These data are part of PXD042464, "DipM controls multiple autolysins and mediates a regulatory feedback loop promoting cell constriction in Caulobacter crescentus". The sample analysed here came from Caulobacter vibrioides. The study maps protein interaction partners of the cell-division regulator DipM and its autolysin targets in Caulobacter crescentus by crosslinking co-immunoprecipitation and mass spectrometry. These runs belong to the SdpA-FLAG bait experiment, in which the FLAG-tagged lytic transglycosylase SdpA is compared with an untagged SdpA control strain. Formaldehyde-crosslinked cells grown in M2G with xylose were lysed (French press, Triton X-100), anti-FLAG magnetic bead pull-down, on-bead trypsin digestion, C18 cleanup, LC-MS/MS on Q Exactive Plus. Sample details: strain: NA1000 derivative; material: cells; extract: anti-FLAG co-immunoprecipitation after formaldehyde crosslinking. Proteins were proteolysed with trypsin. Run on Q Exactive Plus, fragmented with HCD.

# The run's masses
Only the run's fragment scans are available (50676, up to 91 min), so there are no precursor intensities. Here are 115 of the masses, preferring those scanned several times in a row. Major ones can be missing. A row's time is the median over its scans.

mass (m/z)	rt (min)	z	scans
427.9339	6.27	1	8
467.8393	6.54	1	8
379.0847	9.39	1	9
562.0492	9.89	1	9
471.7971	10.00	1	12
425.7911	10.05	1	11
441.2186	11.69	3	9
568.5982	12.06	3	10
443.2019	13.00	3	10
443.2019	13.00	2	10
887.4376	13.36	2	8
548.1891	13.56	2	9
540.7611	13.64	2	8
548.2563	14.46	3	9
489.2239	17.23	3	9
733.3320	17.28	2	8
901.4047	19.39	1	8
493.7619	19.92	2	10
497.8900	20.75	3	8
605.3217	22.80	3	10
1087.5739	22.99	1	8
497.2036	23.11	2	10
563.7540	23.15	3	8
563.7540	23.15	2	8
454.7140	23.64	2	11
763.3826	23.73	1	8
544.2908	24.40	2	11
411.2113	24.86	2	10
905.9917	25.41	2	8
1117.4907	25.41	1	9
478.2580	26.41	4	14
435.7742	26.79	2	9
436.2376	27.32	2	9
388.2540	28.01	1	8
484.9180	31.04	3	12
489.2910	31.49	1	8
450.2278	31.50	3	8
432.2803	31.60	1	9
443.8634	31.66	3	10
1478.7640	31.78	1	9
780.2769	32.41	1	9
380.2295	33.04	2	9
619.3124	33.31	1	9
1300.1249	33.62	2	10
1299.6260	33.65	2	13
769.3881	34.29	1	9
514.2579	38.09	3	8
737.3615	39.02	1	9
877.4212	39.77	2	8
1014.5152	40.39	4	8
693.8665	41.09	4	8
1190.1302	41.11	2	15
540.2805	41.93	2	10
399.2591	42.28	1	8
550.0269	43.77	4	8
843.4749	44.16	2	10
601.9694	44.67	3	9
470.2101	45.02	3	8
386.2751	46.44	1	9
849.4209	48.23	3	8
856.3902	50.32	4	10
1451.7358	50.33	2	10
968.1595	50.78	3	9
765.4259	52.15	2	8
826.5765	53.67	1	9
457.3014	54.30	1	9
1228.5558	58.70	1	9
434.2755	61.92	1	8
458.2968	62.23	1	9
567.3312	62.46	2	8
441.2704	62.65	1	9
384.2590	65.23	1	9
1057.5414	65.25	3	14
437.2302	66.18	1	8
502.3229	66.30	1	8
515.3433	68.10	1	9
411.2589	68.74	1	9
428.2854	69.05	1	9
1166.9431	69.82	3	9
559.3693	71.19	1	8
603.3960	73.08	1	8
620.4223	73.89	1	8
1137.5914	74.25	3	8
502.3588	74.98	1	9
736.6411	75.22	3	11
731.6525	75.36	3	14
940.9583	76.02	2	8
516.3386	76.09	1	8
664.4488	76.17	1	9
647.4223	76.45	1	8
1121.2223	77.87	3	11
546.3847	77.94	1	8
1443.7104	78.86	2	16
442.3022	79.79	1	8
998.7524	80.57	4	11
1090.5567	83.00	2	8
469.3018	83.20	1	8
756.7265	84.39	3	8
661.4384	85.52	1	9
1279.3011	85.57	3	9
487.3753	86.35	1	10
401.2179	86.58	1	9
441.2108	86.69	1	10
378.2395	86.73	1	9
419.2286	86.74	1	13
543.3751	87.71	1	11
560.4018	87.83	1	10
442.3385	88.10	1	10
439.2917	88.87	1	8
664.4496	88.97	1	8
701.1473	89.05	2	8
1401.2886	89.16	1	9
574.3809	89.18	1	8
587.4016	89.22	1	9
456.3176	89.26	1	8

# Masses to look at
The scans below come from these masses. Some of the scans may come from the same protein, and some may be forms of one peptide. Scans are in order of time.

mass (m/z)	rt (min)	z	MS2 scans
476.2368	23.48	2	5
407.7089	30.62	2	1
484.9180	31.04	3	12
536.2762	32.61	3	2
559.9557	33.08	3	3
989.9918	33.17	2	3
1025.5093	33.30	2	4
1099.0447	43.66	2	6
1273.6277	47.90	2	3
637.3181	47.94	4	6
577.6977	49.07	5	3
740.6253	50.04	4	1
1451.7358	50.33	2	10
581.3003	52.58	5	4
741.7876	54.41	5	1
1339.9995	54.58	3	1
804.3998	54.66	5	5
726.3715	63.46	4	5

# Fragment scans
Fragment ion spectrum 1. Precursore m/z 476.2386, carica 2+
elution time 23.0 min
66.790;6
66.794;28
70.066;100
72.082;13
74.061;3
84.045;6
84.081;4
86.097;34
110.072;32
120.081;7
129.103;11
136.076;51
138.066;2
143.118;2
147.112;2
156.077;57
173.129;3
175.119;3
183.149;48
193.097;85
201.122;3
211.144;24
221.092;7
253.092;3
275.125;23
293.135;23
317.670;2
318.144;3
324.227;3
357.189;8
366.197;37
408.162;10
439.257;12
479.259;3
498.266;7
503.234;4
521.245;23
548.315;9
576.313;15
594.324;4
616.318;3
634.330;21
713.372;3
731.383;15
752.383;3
Call: GYPLLDHH
P(correct): 99%
Protein: Soluble lytic murein transglycosylase SdpA (sdpA, A0A0H3C7P1)
Annotation: {"Imm-P": 70.066, "a2": 193.097, "y1": 156.077, "Imm-Y": 136.076, "int PL-CO": 183.149, "y6(2+)": 366.197, "Imm-L/I": 86.097, "Imm-H": 110.072, "int PL": 211.144, "y4": 521.245, "y2": 293.135, "y2-H2O": 275.125, "y5": 634.330, "int PLLDH": 576.313, "y6": 731.383, "int PLLD": 439.257, "y3": 408.162, "y6-H2O(2+)": 357.189, "b2": 221.092, "y4-H2O": 503.234, "int LLDH": 479.259, "int PLL": 324.227, "y5-H2O": 616.318, "y6-H2O": 713.372, "b3": 318.144, "int DH": 253.092, "y1-H2O": 138.066, "y5(2+)": 317.670}

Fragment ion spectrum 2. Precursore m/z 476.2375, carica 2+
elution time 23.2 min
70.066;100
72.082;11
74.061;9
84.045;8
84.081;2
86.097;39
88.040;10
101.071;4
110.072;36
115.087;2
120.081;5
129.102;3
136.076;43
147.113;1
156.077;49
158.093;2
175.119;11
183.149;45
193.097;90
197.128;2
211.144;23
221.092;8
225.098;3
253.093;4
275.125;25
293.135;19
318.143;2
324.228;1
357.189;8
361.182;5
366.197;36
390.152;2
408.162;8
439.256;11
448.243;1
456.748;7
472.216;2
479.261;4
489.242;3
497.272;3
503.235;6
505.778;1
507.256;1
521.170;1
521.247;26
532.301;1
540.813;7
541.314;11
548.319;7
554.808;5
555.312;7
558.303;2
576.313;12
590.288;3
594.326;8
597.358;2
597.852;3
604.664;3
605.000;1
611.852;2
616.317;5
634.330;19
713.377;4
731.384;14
The same precursor as scan 1 and at about the same time. Shared peaks include that scan's b3, y1, y2, y3, y4, y5, y6 and y6(2+).
Call: GYPLLDHH
P(correct): 99%
Protein: Soluble lytic murein transglycosylase SdpA (sdpA, A0A0H3C7P1)
Annotation: {"Imm-P": 70.066, "a2": 193.097, "y1": 156.077, "int PL-CO": 183.149, "Imm-Y": 136.076, "Imm-L/I": 86.097, "Imm-H": 110.072, "y6(2+)": 366.197, "y4": 521.247, "y2-H2O": 275.125, "int PL": 211.144, "y5": 634.330, "y2": 293.135, "y6": 731.384, "int PLLDH": 576.313, "int PLLD": 439.256, "Imm-D": 88.040, "b2": 221.092, "y6-H2O(2+)": 357.189, "y3": 408.162, "y4-H2O": 503.235, "y5-H2O": 616.317, "y6-H2O": 713.377, "int DH": 253.093, "int LLDH": 479.261, "int DH-CO": 225.098, "y3-H2O": 390.152, "b3": 318.143, "int PLL": 324.228}

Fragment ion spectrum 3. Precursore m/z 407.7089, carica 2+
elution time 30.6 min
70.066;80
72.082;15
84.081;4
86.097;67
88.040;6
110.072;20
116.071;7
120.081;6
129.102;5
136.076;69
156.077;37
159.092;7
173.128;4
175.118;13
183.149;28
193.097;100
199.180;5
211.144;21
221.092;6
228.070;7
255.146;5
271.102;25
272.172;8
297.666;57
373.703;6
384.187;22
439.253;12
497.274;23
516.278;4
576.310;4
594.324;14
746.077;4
Against scan 2, the neutral mass is about 137.06 Da lighter. Shared peaks include that scan's b2 and y1. Moved by the same mass, divided by the ion's charge: scan 2's y3 to 271.102 (y2 here), y4 to 384.187 (y3 here), y5 to 497.274 (y4 here), y6 to 594.324 (y5 here), y6(2+) to 297.666 (y5(2+) here).
Call: GYPLLDH
P(correct): 99%
Protein: Soluble lytic murein transglycosylase SdpA (sdpA, A0A0H3C7P1)
Annotation: {"a2": 193.097, "Imm-P": 70.066, "Imm-Y": 136.076, "Imm-L/I": 86.097, "y5(2+)": 297.666, "y1": 156.077, "int PL-CO": 183.149, "y2": 271.102, "y4": 497.274, "y3": 384.187, "int PL": 211.144, "Imm-H": 110.072, "y5": 594.324, "int PLLD": 439.253, "Imm-D": 88.040, "b2": 221.092, "y5-H2O": 576.310}

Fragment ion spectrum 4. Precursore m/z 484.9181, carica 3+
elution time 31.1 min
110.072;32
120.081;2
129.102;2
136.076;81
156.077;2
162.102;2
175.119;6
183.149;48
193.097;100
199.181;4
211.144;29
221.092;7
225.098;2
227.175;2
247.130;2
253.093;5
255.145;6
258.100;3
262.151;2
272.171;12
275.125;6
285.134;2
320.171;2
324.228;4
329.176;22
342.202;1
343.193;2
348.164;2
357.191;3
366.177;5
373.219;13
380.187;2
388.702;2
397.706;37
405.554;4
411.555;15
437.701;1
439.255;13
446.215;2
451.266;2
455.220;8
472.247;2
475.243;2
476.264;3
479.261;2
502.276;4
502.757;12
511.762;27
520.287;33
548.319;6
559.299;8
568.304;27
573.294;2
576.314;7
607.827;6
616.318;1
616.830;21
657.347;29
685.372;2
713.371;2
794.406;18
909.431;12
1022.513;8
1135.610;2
Relative to scan 1, this peptide measures about 501.27 Da heavier. Recurring here: that scan's b2. Moved by the same mass: scan 1's y1 to 657.347 (y5 here), y2 to 794.406 (y6 here), y3 to 909.431 (y7 here), y4 to 1022.513 (y8 here), y5 to 1135.610 (y9 here).
Call: GYPLLDHHFTPR
P(correct): 99%
Protein: Soluble lytic murein transglycosylase SdpA (sdpA, A0A0H3C7P1)
Annotation: {"a2": 193.097, "Imm-Y": 136.076, "int PL-CO": 183.149, "y6(2+)": 397.706, "y4": 520.287, "Imm-H": 110.072, "y5": 657.347, "int PL": 211.144, "y8(2+)": 511.762, "y9(2+)": 568.304, "y5(2+)": 329.176, "y10(2+)": 616.830, "y6": 794.406, "y10(3+)": 411.555, "int PLLD": 439.255, "y3": 373.219, "y2": 272.171, "y8-H2O(2+)": 502.757, "y7": 909.431, "y9-H2O(2+)": 559.299, "y8": 1022.513, "y7(2+)": 455.220, "b2": 221.092, "int PLLDH": 576.314, "y2-NH3": 255.145, "int HH": 275.125, "y10-H2O(2+)": 607.827, "y1": 175.119, "int LDH": 366.177, "int DH": 253.093, "int LL-CO": 199.181, "int PLL": 324.228, "y4-H2O": 502.276, "int HF": 285.134, "y7-H2O(2+)": 446.215, "int DH-CO": 225.098, "y9": 1135.610, "int PLLDHH": 713.371, "Imm-F": 120.081, "y6-H2O(2+)": 388.702, "int LL": 227.175, "int LLDH": 479.261, "int HH-CO": 247.130, "y5-H2O(2+)": 320.171, "int LLD": 342.202}

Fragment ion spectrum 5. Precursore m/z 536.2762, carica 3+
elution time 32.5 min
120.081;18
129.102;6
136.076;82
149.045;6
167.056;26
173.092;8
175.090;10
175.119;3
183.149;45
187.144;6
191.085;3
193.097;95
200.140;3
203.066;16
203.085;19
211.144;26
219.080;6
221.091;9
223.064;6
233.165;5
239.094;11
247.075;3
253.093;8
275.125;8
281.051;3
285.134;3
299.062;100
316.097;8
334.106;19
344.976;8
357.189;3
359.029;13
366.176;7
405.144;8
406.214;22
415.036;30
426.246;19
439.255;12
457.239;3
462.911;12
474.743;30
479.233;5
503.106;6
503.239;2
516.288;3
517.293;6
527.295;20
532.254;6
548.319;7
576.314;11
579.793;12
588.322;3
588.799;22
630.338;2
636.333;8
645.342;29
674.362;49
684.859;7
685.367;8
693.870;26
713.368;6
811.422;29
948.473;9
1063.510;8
Relative to scan 4, the neutral mass is about 154.07 Da heavier. The peaks in common include that scan's b2. Moved by the same mass, divided by the ion's charge: scan 4's y2 to 426.246 (y4 here), y3 to 527.295 (y5 here), y4 to 674.362 (y6 here), y5 to 811.422 (y7 here), y5(2+) to 406.214 (y7(2+) here).
Call: GYPLLDHHFTPRPG
P(correct): 99%
Protein: Soluble lytic murein transglycosylase SdpA (sdpA, A0A0H3C7P1)
Annotation: {"a2": 193.097, "Imm-Y": 136.076, "y6": 674.362, "int PL-CO": 183.149, "y8(2+)": 474.743, "y7": 811.422, "y11(2+)": 645.342, "int PL": 211.144, "y12(2+)": 693.870, "y10(2+)": 588.799, "y7(2+)": 406.214, "y5": 527.295, "y4": 426.246, "Imm-F": 120.081, "y12(3+)": 462.911, "y10-H2O(2+)": 579.793, "int PLLD": 439.255, "int PLLDH": 576.314, "b2": 221.091, "y8": 948.473, "y9": 1063.510, "y2": 173.092, "y11-H2O(2+)": 636.333, "int HH": 275.125, "int DH": 253.093, "y12-H2O(2+) M+1": 685.367, "int LDH": 366.176, "y12-H2O(2+)": 684.859, "y9(2+)": 532.254, "int PLLDHH": 713.368, "int HF": 285.134, "int LDHH": 503.239}

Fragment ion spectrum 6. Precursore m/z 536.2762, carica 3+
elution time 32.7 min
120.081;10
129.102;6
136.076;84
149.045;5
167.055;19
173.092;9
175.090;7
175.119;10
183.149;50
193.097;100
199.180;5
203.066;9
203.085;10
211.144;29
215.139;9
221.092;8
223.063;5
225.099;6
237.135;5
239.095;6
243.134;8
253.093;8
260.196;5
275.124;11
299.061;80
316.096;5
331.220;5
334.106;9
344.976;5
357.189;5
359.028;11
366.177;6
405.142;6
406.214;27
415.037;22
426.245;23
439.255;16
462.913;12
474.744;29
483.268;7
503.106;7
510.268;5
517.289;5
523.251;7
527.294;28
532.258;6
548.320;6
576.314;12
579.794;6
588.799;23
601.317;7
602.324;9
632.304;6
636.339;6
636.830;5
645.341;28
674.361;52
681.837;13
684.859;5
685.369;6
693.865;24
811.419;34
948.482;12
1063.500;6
The same precursor as scan 5 and at about the same time. Shared peaks include that scan's y8, y8(2+), y9, y9(2+), y10(2+), y11(2+), y12(2+) and y12(3+).
Call: GYPLLDHHFTPRPG
P(correct): 99%
Protein: Soluble lytic murein transglycosylase SdpA (sdpA, A0A0H3C7P1)
Annotation: {"a2": 193.097, "Imm-Y": 136.076, "y6": 674.361, "int PL-CO": 183.149, "y7": 811.419, "y8(2+)": 474.744, "int PL": 211.144, "y11(2+)": 645.341, "y5": 527.294, "y7(2+)": 406.214, "y12(2+)": 693.865, "y4": 426.245, "y10(2+)": 588.799, "int PLLD": 439.255, "int PLLDH": 576.314, "y12(3+)": 462.913, "y8": 948.482, "int HH": 275.124, "Imm-F": 120.081, "y2": 173.092, "b2": 221.092, "int DH": 253.093, "y9-H2O(2+)": 523.251, "y9": 1063.500, "y9(2+)": 532.258, "int LDH": 366.177, "y10-H2O(2+)": 579.794, "int DH-CO": 225.099, "y11-H2O(2+)": 636.339, "y12-H2O(2+)": 684.859, "y5-NH3": 510.268, "y11-NH3(2+)": 636.830}

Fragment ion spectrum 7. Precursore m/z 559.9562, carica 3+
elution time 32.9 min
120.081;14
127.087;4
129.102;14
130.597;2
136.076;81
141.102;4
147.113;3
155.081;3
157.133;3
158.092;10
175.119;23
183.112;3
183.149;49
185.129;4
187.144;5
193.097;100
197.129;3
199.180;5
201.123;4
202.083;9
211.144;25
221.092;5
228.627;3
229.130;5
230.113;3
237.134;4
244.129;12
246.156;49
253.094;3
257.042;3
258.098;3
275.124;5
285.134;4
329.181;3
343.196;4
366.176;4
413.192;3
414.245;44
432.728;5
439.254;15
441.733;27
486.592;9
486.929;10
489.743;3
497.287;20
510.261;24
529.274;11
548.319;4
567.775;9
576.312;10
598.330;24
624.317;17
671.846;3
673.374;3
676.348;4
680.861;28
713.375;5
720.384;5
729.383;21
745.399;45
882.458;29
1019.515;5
Relative to scan 5, this peptide measures about 71.04 Da heavier. Shared peaks include that scan's b2. Moved by the same mass: that scan's y2 to 244.129 (y3 here), y4 to 497.287 (y5 here), y5 to 598.330 (y6 here), y6 to 745.399 (y7 here), y7 to 882.458 (y8 here).
Call: GYPLLDHHFTPRPGA
P(correct): 99%
Protein: Soluble lytic murein transglycosylase SdpA (sdpA, A0A0H3C7P1)
Annotation: {"a2": 193.097, "Imm-Y": 136.076, "int PL-CO": 183.149, "y7": 745.399, "y8": 882.458, "y12(2+)": 680.861, "y8(2+)": 441.733, "int PL": 211.144, "y6": 598.330, "y9(2+)": 510.261, "y13(2+)": 729.383, "y5": 497.287, "y11(2+)": 624.317, "int PLLD": 439.254, "Imm-F": 120.081, "y3": 244.129, "int PLLDH": 576.312, "y13(3+) M+1": 486.929, "y13(3+)": 486.592, "y10(2+)": 567.775, "b2": 221.092, "y13-H2O(2+)": 720.384, "int HH": 275.124, "int PLLDHH": 713.375, "y8-H2O(2+)": 432.728, "y9": 1019.515, "int LDH": 366.176, "int HF": 285.134, "int PG-CO": 127.087, "int PG": 155.081, "int DH": 253.094}

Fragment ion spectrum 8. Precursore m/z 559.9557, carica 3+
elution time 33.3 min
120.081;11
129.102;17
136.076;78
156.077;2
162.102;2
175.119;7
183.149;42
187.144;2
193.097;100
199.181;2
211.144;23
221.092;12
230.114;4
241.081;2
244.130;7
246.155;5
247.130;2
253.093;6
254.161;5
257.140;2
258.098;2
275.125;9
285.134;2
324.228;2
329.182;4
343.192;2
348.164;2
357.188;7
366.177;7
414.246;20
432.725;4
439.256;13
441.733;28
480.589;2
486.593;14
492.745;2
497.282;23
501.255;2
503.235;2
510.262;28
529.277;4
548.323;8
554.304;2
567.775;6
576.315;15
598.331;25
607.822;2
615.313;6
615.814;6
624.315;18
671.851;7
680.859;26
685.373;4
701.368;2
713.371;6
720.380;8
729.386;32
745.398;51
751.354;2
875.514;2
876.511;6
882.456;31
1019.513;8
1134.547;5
Same precursor as scan 7 and at about the same time. Recurring here: scan 7's y8(2+), y9, y9(2+), y10(2+), y11(2+), y12(2+), y13(2+) and y13(3+).
Call: GYPLLDHHFTPRPGA
P(correct): 99%
Protein: Soluble lytic murein transglycosylase SdpA (sdpA, A0A0H3C7P1)
Annotation: {"a2": 193.097, "Imm-Y": 136.076, "y7": 745.398, "int PL-CO": 183.149, "y13(2+)": 729.386, "y8": 882.456, "y9(2+)": 510.262, "y8(2+)": 441.733, "y12(2+)": 680.859, "y6": 598.331, "y5": 497.282, "int PL": 211.144, "y11(2+)": 624.315, "int PLLDH": 576.315, "y13(3+)": 486.593, "int PLLD": 439.256, "b2": 221.092, "Imm-F": 120.081, "int HH": 275.125, "y9": 1019.513, "y13-H2O(2+)": 720.380, "y3": 244.130, "int LDH": 366.177, "y12-H2O(2+)": 671.851, "y10(2+)": 567.775, "y11-H2O(2+) M+1": 615.814, "int DH": 253.093, "int PLLDHH": 713.371, "y11-H2O(2+)": 615.313, "int PR": 254.161, "y10": 1134.547, "y8-H2O(2+)": 432.725, "y9-H2O(2+)": 501.255, "int HF": 285.134, "int PLL": 324.228, "int LDHH": 503.235, "int HH-CO": 247.130, "int HF-CO": 257.140}

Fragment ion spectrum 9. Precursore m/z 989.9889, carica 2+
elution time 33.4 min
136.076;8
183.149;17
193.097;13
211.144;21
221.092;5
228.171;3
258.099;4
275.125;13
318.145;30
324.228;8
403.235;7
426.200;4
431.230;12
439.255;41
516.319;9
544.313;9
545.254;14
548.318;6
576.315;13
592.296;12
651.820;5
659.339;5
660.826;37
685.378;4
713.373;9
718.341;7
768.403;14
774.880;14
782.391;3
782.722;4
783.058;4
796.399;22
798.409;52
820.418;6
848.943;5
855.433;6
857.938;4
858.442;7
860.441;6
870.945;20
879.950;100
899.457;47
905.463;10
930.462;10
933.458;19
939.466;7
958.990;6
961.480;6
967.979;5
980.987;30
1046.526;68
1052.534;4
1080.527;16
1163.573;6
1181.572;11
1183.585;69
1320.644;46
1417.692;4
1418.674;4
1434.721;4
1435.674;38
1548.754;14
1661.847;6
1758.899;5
Compared with scan 7, this peptide measures about 301.12 Da heavier. Recurring here: that scan's b2. Shifted by that mass: that scan's y3 to 545.254 (y6 here), y5 to 798.409 (y8 here), y6 to 899.457 (y9 here), y7 to 1046.526 (y10 here), y8 to 1183.585 (y11 here).
Call: GYPLLDHHFTPRPGAAET
P(correct): 99%
Protein: Soluble lytic murein transglycosylase SdpA (sdpA, A0A0H3C7P1)
Annotation: {"y16(2+)": 879.950, "y11": 1183.585, "y10": 1046.526, "y8": 798.409, "y9": 899.457, "y12": 1320.644, "int PLLD": 439.255, "y13": 1435.674, "y12(2+)": 660.826, "precursor-H2O(2+)": 980.987, "b3": 318.145, "b7": 796.399, "int PL": 211.144, "y16-H2O(2+)": 870.945, "b8": 933.458, "int PL-CO": 183.149, "b9": 1080.527, "y6": 545.254, "y14(2+)": 774.880, "a7": 768.403, "y14": 1548.754, "a2": 193.097, "int PLLDH": 576.315, "int HH": 275.125, "y11(2+)": 592.296, "b4": 431.230, "b10": 1181.572, "b17(2+)": 930.462, "a8": 905.463, "a5": 516.319, "int PLLDHH": 713.373, "b5": 544.313, "Imm-Y": 136.076, "int PLL": 324.228, "a4": 403.235, "y13(2+)": 718.341, "y15": 1661.847, "y17(2+)": 961.480, "b10-H2O": 1163.573, "y16": 1758.899, "b6": 659.339, "y12-H2O(2+)": 651.820, "b2": 221.092, "b12": 1434.721, "a9": 1052.534, "int PGAAE": 426.200, "b12-NH3": 1417.692}

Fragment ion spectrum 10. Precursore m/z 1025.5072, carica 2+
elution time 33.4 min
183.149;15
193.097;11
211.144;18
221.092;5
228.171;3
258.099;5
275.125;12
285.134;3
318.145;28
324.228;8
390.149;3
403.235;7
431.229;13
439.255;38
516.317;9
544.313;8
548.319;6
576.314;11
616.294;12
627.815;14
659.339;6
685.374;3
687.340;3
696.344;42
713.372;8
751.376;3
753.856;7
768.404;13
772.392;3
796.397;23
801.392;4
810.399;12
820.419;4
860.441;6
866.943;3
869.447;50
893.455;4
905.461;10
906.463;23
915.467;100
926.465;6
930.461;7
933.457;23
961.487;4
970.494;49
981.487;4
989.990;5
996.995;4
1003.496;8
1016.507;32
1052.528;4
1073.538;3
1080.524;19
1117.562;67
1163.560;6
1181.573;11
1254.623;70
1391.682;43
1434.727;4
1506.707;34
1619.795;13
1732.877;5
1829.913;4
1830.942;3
Relative to scan 9, the neutral mass is about 71.04 Da heavier. Recurring here: scan 9's b5, b6, b7, b8, b9, b10, b12 and b17(2+). Shifted by that mass: scan 9's y6 to 616.294 (y7 here), y8 to 869.447 (y9 here), y9 to 970.494 (y10 here), y10 to 1117.562 (y11 here), y11 to 1254.623 (y12 here).
Call: GYPLLDHHFTPRPGAAETA
P(correct): 99%
Protein: Soluble lytic murein transglycosylase SdpA (sdpA, A0A0H3C7P1)
Annotation: {"y17(2+)": 915.467, "y12": 1254.623, "y11": 1117.562, "y9": 869.447, "y10": 970.494, "y13": 1391.682, "y13(2+)": 696.344, "int PLLD": 439.255, "y14": 1506.707, "precursor-H2O(2+)": 1016.507, "b3": 318.145, "b7": 796.397, "b8": 933.457, "y17-H2O(2+)": 906.463, "b9": 1080.524, "int PL": 211.144, "int PL-CO": 183.149, "y12(2+)": 627.815, "b4": 431.229, "a7": 768.404, "y15": 1619.795, "y7": 616.294, "y15(2+)": 810.399, "int HH": 275.125, "a2": 193.097, "b10": 1181.573, "int PLLDH": 576.314, "a8": 905.461, "a5": 516.317, "int PLLDHH": 713.372, "b5": 544.313, "int PLL": 324.228, "b17(2+)": 930.461, "a4": 403.235, "y14(2+)": 753.856, "b10-H2O": 1163.560, "b6": 659.339, "y16": 1732.877, "b2": 221.092, "a9": 1052.528, "b12": 1434.727, "y17": 1829.913, "y15-H2O(2+)": 801.392, "y18(2+)": 996.995, "y13-H2O(2+)": 687.340, "y16(2+)": 866.943, "int HF": 285.134, "y8": 772.392, "int DHH": 390.149}

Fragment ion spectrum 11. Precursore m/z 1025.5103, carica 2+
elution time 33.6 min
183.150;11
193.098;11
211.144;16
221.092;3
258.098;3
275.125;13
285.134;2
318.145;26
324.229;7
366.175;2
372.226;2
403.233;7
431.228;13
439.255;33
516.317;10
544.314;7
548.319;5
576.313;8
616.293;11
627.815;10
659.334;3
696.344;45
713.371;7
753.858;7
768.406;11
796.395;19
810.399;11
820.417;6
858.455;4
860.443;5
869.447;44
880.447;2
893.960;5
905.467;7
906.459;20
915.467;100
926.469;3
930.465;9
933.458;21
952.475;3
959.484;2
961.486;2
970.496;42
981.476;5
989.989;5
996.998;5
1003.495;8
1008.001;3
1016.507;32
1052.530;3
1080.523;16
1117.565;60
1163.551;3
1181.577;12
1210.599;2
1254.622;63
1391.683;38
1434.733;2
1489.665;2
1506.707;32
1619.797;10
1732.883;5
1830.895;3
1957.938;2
Same precursor as scan 10 and at about the same time. The peaks in common include that scan's y13(2+), y14, y14(2+), y15, y15(2+), y16, y17(2+) and y18(2+).
Call: GYPLLDHHFTPRPGAAETA
P(correct): 99%
Protein: Soluble lytic murein transglycosylase SdpA (sdpA, A0A0H3C7P1)
Annotation: {"y17(2+)": 915.467, "y12": 1254.622, "y11": 1117.565, "y13(2+)": 696.344, "y9": 869.447, "y10": 970.496, "y13": 1391.683, "int PLLD": 439.255, "y14": 1506.707, "precursor-H2O(2+)": 1016.507, "b3": 318.145, "b8": 933.458, "y17-H2O(2+)": 906.459, "b7": 796.395, "int PL": 211.144, "b9": 1080.523, "int HH": 275.125, "b4": 431.228, "b10": 1181.577, "int PL-CO": 183.150, "y7": 616.293, "a2": 193.098, "y15(2+)": 810.399, "a7": 768.406, "y15": 1619.797, "y12(2+)": 627.815, "a5": 516.317, "b17(2+)": 930.465, "int PLLDH": 576.313, "int PLL": 324.229, "a8": 905.467, "a4": 403.233, "y14(2+)": 753.858, "b5": 544.314, "int PLLDHH": 713.371, "y16": 1732.883, "y18(2+)": 996.998, "a9": 1052.530, "b2": 221.092, "b6": 659.334, "b12": 1434.733, "int HF": 285.134, "int LDH": 366.175}

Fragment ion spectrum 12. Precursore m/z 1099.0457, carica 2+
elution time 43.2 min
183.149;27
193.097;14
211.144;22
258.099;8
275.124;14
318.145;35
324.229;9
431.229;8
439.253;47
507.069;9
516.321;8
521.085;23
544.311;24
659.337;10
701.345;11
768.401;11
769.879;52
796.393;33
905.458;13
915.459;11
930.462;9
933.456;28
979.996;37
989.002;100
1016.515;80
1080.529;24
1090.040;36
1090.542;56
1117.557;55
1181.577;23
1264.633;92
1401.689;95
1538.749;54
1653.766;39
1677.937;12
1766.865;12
Against scan 11, the neutral mass is about 147.07 Da heavier. Shared peaks include that scan's b4, b5, b6, b7, b8, b9, b10 and b17(2+). Shifted by that mass, divided by the ion's charge: scan 11's y9 to 1016.515 (y10 here), y10 to 1117.557 (y11 here), y11 to 1264.633 (y12 here), y12 to 1401.689 (y13 here), y12(2+) to 701.345 (y13(2+) here).
Call: GYPLLDHHFTPRPGAAETAF
P(correct): 99%
Protein: Soluble lytic murein transglycosylase SdpA (sdpA, A0A0H3C7P1)
Annotation: {"y18(2+)": 989.002, "y13": 1401.689, "y12": 1264.633, "y10": 1016.515, "precursor-NH3(2+)": 1090.542, "y11": 1117.557, "y14": 1538.749, "y14(2+)": 769.879, "int PLLD": 439.253, "y15": 1653.766, "y18-H2O(2+)": 979.996, "precursor-H2O(2+)": 1090.040, "b3": 318.145, "b7": 796.393, "b8": 933.456, "int PL-CO": 183.149, "b9": 1080.529, "b5": 544.311, "b10": 1181.577, "int PL": 211.144, "int HH": 275.124, "a2": 193.097, "a8": 905.458, "y16": 1766.865, "y13(2+)": 701.345, "a7": 768.401, "b6": 659.337, "b17(2+)": 930.462, "int PLL": 324.229, "b4": 431.229, "a5": 516.321}

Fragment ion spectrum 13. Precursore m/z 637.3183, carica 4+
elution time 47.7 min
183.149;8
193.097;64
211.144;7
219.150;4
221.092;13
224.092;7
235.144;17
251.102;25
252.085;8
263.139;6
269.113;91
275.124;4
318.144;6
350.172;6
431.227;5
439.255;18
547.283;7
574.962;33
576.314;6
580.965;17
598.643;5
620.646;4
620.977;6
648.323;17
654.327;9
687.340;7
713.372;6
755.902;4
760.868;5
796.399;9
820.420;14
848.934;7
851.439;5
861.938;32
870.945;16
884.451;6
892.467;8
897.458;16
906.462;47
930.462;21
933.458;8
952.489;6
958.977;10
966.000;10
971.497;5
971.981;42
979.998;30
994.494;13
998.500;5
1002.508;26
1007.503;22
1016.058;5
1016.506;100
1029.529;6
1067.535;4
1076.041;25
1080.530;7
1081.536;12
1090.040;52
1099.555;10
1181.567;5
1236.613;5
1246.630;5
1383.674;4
Relative to scan 12, this peptide measures about 349.17 Da heavier. The peaks in common include scan 12's b3, b4, b7, b8, b9, b10 and b17(2+).
Call: GYPLLDHHFTPRPGAAETAFVYS
P(correct): 99%
Protein: Soluble lytic murein transglycosylase SdpA (sdpA, A0A0H3C7P1)
Annotation: {"b19(2+)": 1016.506, "y2": 269.113, "a2": 193.097, "b20(2+)": 1090.040, "b18-H2O(2+)": 971.981, "y2-H2O": 251.102, "b19-H2O(2+)": 1007.503, "b17(2+)": 930.462, "int PLLD": 439.255, "int VY-CO": 235.144, "b2": 221.092, "b20-NH3(2+)": 1081.536, "b18(3+)": 654.327, "b7": 796.399, "int PL-CO": 183.149, "b8": 933.458, "int PL": 211.144, "b9": 1080.530, "y6": 687.340, "int VY": 263.139, "b3": 318.144, "y3-H2O": 350.172, "int PLLDH": 576.314, "b17(3+) M+1": 620.977, "int PLLDHH": 713.372, "y22-NH3(2+)": 1236.613, "b4": 431.227, "b10": 1181.567, "b17(3+)": 620.646, "int HH": 275.124}

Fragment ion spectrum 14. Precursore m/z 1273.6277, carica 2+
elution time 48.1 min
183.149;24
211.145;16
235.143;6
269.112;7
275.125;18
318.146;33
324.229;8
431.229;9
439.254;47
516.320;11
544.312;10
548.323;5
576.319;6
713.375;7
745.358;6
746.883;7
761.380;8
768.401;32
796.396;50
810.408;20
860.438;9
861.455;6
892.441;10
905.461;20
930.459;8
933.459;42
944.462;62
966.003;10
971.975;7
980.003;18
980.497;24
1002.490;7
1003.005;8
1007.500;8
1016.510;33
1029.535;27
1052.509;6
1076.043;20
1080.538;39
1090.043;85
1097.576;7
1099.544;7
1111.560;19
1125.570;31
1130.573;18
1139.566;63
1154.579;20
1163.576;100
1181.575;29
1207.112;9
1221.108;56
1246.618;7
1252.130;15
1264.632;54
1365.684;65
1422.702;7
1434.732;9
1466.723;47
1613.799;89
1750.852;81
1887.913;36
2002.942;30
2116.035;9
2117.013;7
The same neutral mass as scan 13, at another charge and at about the same time. Recurring here: scan 13's b7, b8, b9, b10, b17(2+), b19(2+), b20(2+) and y2.
Call: GYPLLDHHFTPRPGAAETAFVYS
P(correct): 99%
Protein: Soluble lytic murein transglycosylase SdpA (sdpA, A0A0H3C7P1)
Annotation: {"y21(2+)": 1163.576, "y15": 1613.799, "b20(2+)": 1090.043, "y16": 1750.852, "y13": 1365.684, "b21(2+)": 1139.566, "y17(2+)": 944.462, "b22(2+)": 1221.108, "precursor-H2O(2+)": 1264.632, "b7": 796.396, "y14": 1466.723, "int PLLD": 439.254, "b8": 933.459, "b9": 1080.538, "y17": 1887.913, "b3": 318.146, "b19(2+)": 1016.510, "a7": 768.401, "y18": 2002.942, "b10": 1181.575, "int PL-CO": 183.149, "a8": 905.461, "y21-H2O(2+)": 1154.579, "int HH": 275.125, "b21-H2O(2+)": 1130.573, "int PL": 211.145, "a5": 516.320, "b5": 544.312, "b4": 431.229, "y19": 2116.035, "b12": 1434.732, "b19-H2O(2+)": 1007.500, "int PLL": 324.229, "b17(2+)": 930.459, "b18-H2O(2+)": 971.975, "y2": 269.112, "int PLLDHH": 713.375, "int PLLDH": 576.319}

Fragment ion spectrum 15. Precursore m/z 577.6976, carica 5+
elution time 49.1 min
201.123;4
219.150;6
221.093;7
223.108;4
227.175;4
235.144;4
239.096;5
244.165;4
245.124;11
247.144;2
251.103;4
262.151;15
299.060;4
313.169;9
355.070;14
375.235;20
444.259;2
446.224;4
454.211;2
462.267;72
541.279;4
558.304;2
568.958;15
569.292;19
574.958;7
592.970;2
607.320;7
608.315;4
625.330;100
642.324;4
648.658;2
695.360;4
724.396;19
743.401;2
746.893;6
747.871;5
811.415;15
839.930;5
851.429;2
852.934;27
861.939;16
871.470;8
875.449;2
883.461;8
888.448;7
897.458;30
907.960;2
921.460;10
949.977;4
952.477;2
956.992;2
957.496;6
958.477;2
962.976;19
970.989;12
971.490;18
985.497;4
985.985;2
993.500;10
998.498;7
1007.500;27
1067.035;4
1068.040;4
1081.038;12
Call: GYPLLD[Dehydrated]HHFTPRPGAAETAFVYSISR
P(correct): 20%
Other candidates: GYPLLDHHFT[Dehydrated]PRPGAAETAFVYSISR (15%)
Protein: Soluble lytic murein transglycosylase SdpA (sdpA, A0A0H3C7P1), if the peptide is right
Annotation for the first candidate: {"y5": 625.330, "y4": 462.267, "y16-NH3(2+)": 852.934, "b19(2+)": 1007.500, "y3": 375.235, "b18-H2O(2+)": 962.976, "y6": 724.396, "y2": 262.151, "b20(2+)": 1081.038, "y2-NH3": 245.124, "b17(2+)": 921.460, "y5(2+)": 313.169, "y7": 871.470, "b19-H2O(2+)": 998.498, "y5-H2O": 607.320, "b2": 221.093, "int FV-CO": 219.150, "int YS": 251.103, "int YS-CO": 223.108, "y17(3+)": 608.315, "int PLLD[Dehydrated]HH": 695.360, "int LL": 227.175, "int SI": 201.123, "int PLLD[Dehydrated]H": 558.304, "int FV": 247.144, "y4-H2O": 444.259}

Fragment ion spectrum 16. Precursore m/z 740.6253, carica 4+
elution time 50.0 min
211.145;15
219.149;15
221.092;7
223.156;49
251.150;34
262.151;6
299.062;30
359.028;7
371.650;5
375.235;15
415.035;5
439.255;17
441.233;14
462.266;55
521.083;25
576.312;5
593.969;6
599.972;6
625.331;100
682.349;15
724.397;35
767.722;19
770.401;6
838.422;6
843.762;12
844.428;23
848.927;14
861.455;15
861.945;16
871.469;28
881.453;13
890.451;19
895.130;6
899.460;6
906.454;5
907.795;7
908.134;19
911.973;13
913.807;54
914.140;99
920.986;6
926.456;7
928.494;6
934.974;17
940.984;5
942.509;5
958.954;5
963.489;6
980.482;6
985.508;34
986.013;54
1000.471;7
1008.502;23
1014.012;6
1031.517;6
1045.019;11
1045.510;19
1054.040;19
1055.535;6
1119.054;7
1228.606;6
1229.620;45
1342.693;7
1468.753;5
Call: GYPLLD[Carbamidomethyl]HHFTPRPGAAETAFVYSISR
P(correct): 30%
Other candidates: GYPLLDH[Carbamidomethyl]HFTPRPGAAETAFVYSISR (30%); [Carbamidomethyl]-GYPLLDHHFTPRPGAAETAFVYSISR (5%)
Protein: Soluble lytic murein transglycosylase SdpA (sdpA, A0A0H3C7P1), if the peptide is right
Annotation for the first candidate: {"y5": 625.331, "y24(3+) M+1": 914.140, "y4": 462.266, "y24(3+)": 913.807, "y18(2+) M+1": 986.013, "y6": 724.397, "y18(2+)": 985.508, "y7": 871.469, "y19(2+)": 1054.040, "y3": 375.235, "y16(2+)": 861.455, "y23(3+)": 881.453, "y17(2+)": 911.973, "y22(3+)": 843.762, "b19(2+)": 1045.019, "b2": 221.092, "y2": 262.151, "y8": 942.509, "y14": 1468.753}

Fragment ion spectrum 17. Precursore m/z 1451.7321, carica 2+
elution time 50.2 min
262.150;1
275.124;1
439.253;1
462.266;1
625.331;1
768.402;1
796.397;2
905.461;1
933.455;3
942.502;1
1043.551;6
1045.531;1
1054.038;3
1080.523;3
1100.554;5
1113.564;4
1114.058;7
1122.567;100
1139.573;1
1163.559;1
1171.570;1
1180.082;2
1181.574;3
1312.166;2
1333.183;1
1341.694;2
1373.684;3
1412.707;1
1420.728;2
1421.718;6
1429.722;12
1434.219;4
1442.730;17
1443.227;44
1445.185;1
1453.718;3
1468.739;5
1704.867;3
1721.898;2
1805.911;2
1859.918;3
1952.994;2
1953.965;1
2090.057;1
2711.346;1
Against scan 13, the neutral mass is about 356.21 Da heavier. Recurring here: scan 13's b7, b8, b9 and b10. Shifted by that mass: scan 13's y2 to 625.331 (y5 here), y6 to 1043.551 (y9 here).
Call: GYPLLDHHFTPRPGAAETAFVYSISR
P(correct): 99%
Protein: Soluble lytic murein transglycosylase SdpA (sdpA, A0A0H3C7P1)
Annotation: {"y20(2+)": 1122.567, "precursor-NH3(2+)": 1443.227, "precursor-H2O(2+)": 1442.730, "y20-NH3(2+)": 1114.058, "y9": 1043.551, "y14": 1468.739, "y20-H2O(2+)": 1113.564, "y16-NH3": 1704.867, "b17": 1859.918, "b8": 933.455, "b9": 1080.523, "y19(2+)": 1054.038, "b10": 1181.574, "b7": 796.397, "y17-NH3": 1805.911, "y24(2+)": 1341.694, "y18-NH3": 1952.994, "y21(2+)": 1180.082, "y16": 1721.898, "b24-H2O(2+)": 1312.166, "y21-NH3(2+)": 1171.570, "y2": 262.150, "b10-H2O": 1163.559, "y4": 462.266, "y24-NH3(2+)": 1333.183, "y5": 625.331, "a8": 905.461, "int HH": 275.124, "y19-NH3": 2090.057, "y19-NH3(2+)": 1045.531, "a7": 768.402, "b21(2+)": 1139.573, "int PLLD": 439.253, "y8": 942.502}

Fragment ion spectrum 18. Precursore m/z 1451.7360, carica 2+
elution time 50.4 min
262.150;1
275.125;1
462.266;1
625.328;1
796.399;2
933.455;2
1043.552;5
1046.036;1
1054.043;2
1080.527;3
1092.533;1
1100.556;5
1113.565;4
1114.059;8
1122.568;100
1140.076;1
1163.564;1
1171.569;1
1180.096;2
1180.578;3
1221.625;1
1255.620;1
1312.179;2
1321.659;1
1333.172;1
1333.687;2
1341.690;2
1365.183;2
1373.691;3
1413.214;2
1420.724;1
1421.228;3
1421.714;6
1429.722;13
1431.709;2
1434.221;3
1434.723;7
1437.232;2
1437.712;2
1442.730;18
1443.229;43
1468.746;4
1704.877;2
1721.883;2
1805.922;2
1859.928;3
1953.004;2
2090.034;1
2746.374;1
The same precursor as scan 17 and at about the same time. The peaks in common include scan 17's y5, y9, y14, y16, y19(2+), y20(2+), y21(2+) and y24(2+).
Call: GYPLLDHHFTPRPGAAETAFVYSISR
P(correct): 90%
Protein: Soluble lytic murein transglycosylase SdpA (sdpA, A0A0H3C7P1)
Annotation: {"y20(2+)": 1122.568, "precursor-NH3(2+)": 1443.229, "precursor-H2O(2+)": 1442.730, "y20-NH3(2+)": 1114.059, "b12": 1434.723, "y9": 1043.552, "y14": 1468.746, "y20-H2O(2+)": 1113.565, "b9": 1080.527, "b17": 1859.928, "y19(2+)": 1054.043, "y16-NH3": 1704.877, "b8": 933.455, "b7": 796.399, "y18-NH3": 1953.004, "y24(2+)": 1341.690, "y17-NH3": 1805.922, "y21(2+)": 1180.096, "y16": 1721.883, "y2": 262.150, "y4": 462.266, "y21-NH3(2+)": 1171.569, "int HH": 275.125, "b10-H2O": 1163.564, "y19-NH3": 2090.034, "y24-NH3(2+)": 1333.172, "y5": 625.328, "b23-H2O(2+)": 1255.620}

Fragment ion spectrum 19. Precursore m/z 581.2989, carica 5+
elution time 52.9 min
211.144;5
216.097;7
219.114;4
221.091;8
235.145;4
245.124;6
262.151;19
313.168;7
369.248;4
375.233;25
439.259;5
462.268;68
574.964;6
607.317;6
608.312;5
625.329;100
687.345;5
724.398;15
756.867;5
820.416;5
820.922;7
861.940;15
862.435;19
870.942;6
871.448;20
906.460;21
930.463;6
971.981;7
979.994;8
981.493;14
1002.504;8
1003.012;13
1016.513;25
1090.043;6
The same neutral mass as scan 18, in a different charge state, but 2 min later. Recurring here: that scan's y2, y4 and y5.
Call: GYPLLDHHFTPRPGAAETAFVYSISR
P(correct): 90%
Protein: Soluble lytic murein transglycosylase SdpA (sdpA, A0A0H3C7P1)
Annotation: {"y5": 625.329, "y4": 462.268, "y3": 375.233, "b19(2+)": 1016.513, "y23(3+)": 862.435, "y2": 262.151, "y6": 724.398, "b2": 221.091, "y5(2+)": 313.168, "b18-H2O(2+)": 971.981, "y5-H2O": 607.317, "b20(2+)": 1090.043, "b17(2+)": 930.463, "y2-NH3": 245.124, "y17(3+)": 608.312, "int PL": 211.144, "int AF": 219.114}

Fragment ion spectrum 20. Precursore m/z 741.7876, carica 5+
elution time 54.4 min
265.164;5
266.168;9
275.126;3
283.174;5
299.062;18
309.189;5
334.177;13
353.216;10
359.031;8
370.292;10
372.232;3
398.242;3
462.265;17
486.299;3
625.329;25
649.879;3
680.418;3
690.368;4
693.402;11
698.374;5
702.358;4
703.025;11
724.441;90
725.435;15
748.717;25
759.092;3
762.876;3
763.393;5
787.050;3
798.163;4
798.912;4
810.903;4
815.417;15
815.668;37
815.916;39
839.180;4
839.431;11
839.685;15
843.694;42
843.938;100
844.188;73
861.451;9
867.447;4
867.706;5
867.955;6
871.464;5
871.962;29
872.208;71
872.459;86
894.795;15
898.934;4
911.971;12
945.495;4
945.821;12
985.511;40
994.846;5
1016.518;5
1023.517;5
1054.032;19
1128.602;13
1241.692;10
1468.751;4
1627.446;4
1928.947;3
Against scan 19, the neutral mass is about 802.44 Da heavier. Recurring here: that scan's y4 and y5. Moved by the same mass: that scan's b2 to 1023.517 (b9 here).
Call: GYILAERGYPLLDHHFTPRPGAAETAFVYSISR
P(correct): 90%
Protein: Soluble lytic murein transglycosylase SdpA (sdpA, A0A0H3C7P1)
Annotation: {"y18(2+)": 985.511, "y20(3+)": 748.717, "y5": 625.329, "y19(2+)": 1054.032, "y4": 462.265, "y24(3+)": 894.795, "b3": 334.177, "y17(2+)": 911.971, "b26(3+) M+1": 945.821, "y19(3+)": 703.025, "y16(2+)": 861.451, "y7": 871.464, "b9": 1023.517, "b26(3+)": 945.495, "y14": 1468.751, "y21(3+)": 787.050}

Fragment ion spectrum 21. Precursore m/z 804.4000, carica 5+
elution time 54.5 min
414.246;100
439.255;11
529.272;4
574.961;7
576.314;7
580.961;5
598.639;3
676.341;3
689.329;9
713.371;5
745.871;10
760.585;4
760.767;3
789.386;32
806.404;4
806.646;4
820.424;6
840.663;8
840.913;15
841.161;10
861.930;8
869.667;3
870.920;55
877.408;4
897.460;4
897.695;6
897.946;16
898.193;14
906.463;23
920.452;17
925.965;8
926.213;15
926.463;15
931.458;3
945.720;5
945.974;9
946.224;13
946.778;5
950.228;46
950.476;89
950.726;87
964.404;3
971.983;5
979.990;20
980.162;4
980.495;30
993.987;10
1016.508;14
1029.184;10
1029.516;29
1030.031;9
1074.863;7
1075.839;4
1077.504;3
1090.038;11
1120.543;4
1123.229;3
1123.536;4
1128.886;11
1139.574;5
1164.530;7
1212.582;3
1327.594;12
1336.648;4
Relative to scan 19, this peptide measures about 1115.51 Da heavier. Shared peaks include scan 19's b19(2+) and b20(2+). Moved by the same mass, divided by the ion's charge: that scan's y5(2+) to 870.920 (y15(2+) here), y17(3+) to 980.162 (y27(3+) here).
Call: GYPLLDHHFTPRPGAAETAFVYSISRQESNFDPAAR
P(correct): 90%
Protein: Soluble lytic murein transglycosylase SdpA (sdpA, A0A0H3C7P1)
Annotation: {"y4": 414.246, "y15(2+)": 870.920, "y14(2+)": 789.386, "y28(3+) M+1": 1029.516, "y16(2+)": 920.452, "b19(2+)": 1016.508, "int PLLD": 439.255, "b20(2+)": 1090.038, "y17(2+)": 993.987, "y28(3+)": 1029.184, "y13(2+)": 745.871, "y12(2+)": 689.329, "y29(3+)": 1074.863, "int PLLDH": 576.314, "b21(2+)": 1139.574, "b18-H2O(2+)": 971.983, "int PLLDHH": 713.371, "y5": 529.272, "y30(3+)": 1120.543, "y27(3+)": 980.162, "y8": 877.408, "y6": 676.341, "b22-NH3(2+)": 1212.582}

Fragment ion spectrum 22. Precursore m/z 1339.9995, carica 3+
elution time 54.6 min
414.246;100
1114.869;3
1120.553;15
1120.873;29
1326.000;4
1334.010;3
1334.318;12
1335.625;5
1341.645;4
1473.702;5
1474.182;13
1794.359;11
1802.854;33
Call: GYPLLDHHFTPRPGAAETAFVYSISRQESNFDPAAR
P(correct): 60%
Protein: Soluble lytic murein transglycosylase SdpA (sdpA, A0A0H3C7P1), if the peptide is right
Annotation: {"y4": 414.246, "b32(2+)": 1802.854, "precursor-NH3(3+)": 1334.318, "y32(2+)": 1794.359, "y13-NH3": 1473.702, "precursor-H2O(3+)": 1334.010}

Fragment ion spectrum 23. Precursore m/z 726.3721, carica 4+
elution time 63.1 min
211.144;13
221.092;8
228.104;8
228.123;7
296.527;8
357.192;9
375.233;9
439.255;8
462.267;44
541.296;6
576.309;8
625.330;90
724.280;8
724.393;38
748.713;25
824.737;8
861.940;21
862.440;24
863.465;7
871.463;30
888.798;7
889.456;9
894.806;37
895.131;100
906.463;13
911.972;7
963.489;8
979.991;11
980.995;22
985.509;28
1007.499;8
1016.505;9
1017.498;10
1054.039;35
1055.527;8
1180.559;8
Same neutral mass as scan 19, in a different charge state, but 10 min later. Shared peaks include that scan's b2, b19(2+), y3, y4, y5, y6 and y23(3+).
Call: GYPLLDHHFTPRPGAAETAFVYSISR
P(correct): 99%
Protein: Soluble lytic murein transglycosylase SdpA (sdpA, A0A0H3C7P1)
Annotation: {"y5": 625.330, "y4": 462.267, "y6": 724.393, "y24(3+)": 894.806, "y19(2+)": 1054.039, "y7": 871.463, "y18(2+)": 985.509, "y20(3+)": 748.713, "y23(3+)": 862.440, "b18(2+)": 980.995, "int PL": 211.144, "y3": 375.233, "b19(2+)": 1016.505, "int PLLDH": 576.309, "b19-H2O(2+)": 1007.499, "y22(3+)": 824.737, "b2": 221.092, "int PLLD": 439.255, "y17(2+)": 911.972}

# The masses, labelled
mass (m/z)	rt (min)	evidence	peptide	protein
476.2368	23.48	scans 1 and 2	GYPLLDHH	sdpA
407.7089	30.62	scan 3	GYPLLDH	sdpA
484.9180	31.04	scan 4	GYPLLDHHFTPR	sdpA
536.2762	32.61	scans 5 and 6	GYPLLDHHFTPRPG	sdpA
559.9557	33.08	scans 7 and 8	GYPLLDHHFTPRPGA	sdpA
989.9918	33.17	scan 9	GYPLLDHHFTPRPGAAET	sdpA
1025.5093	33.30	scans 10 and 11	GYPLLDHHFTPRPGAAETA	sdpA
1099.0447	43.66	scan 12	GYPLLDHHFTPRPGAAETAF	sdpA
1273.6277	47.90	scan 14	GYPLLDHHFTPRPGAAETAFVYS	sdpA
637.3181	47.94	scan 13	GYPLLDHHFTPRPGAAETAFVYS	sdpA
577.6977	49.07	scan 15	GYPLLD[Dehydrated]HHFTPRPGAAETAFVYSISR (only a guess)	sdpA, if the peptide is right
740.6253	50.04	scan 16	GYPLLD[Carbamidomethyl]HHFTPRPGAAETAFVYSISR (only a guess)	sdpA, if the peptide is right
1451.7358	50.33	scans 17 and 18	GYPLLDHHFTPRPGAAETAFVYSISR	sdpA
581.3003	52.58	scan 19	GYPLLDHHFTPRPGAAETAFVYSISR	sdpA
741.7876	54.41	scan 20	GYILAERGYPLLDHHFTPRPGAAETAFVYSISR	sdpA
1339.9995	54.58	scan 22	GYPLLDHHFTPRPGAAETAFVYSISRQESNFDPAAR (uncertain)	sdpA, if the peptide is right
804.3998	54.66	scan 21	GYPLLDHHFTPRPGAAETAFVYSISRQESNFDPAAR	sdpA
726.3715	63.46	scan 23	GYPLLDHHFTPRPGAAETAFVYSISR	sdpA

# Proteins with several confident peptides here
- Scans 1, 2, 3, 4, 5, 6, 7, 8, 9, 10, 11, 12, 13, 14, 17, 18, 19, 20, 21 and 23: 12 peptides of Soluble lytic murein transglycosylase SdpA (sdpA, A0A0H3C7P1). These scans cover residues 505-547 of its 699 residues. Scans 15, 16 and 22 may belong here too.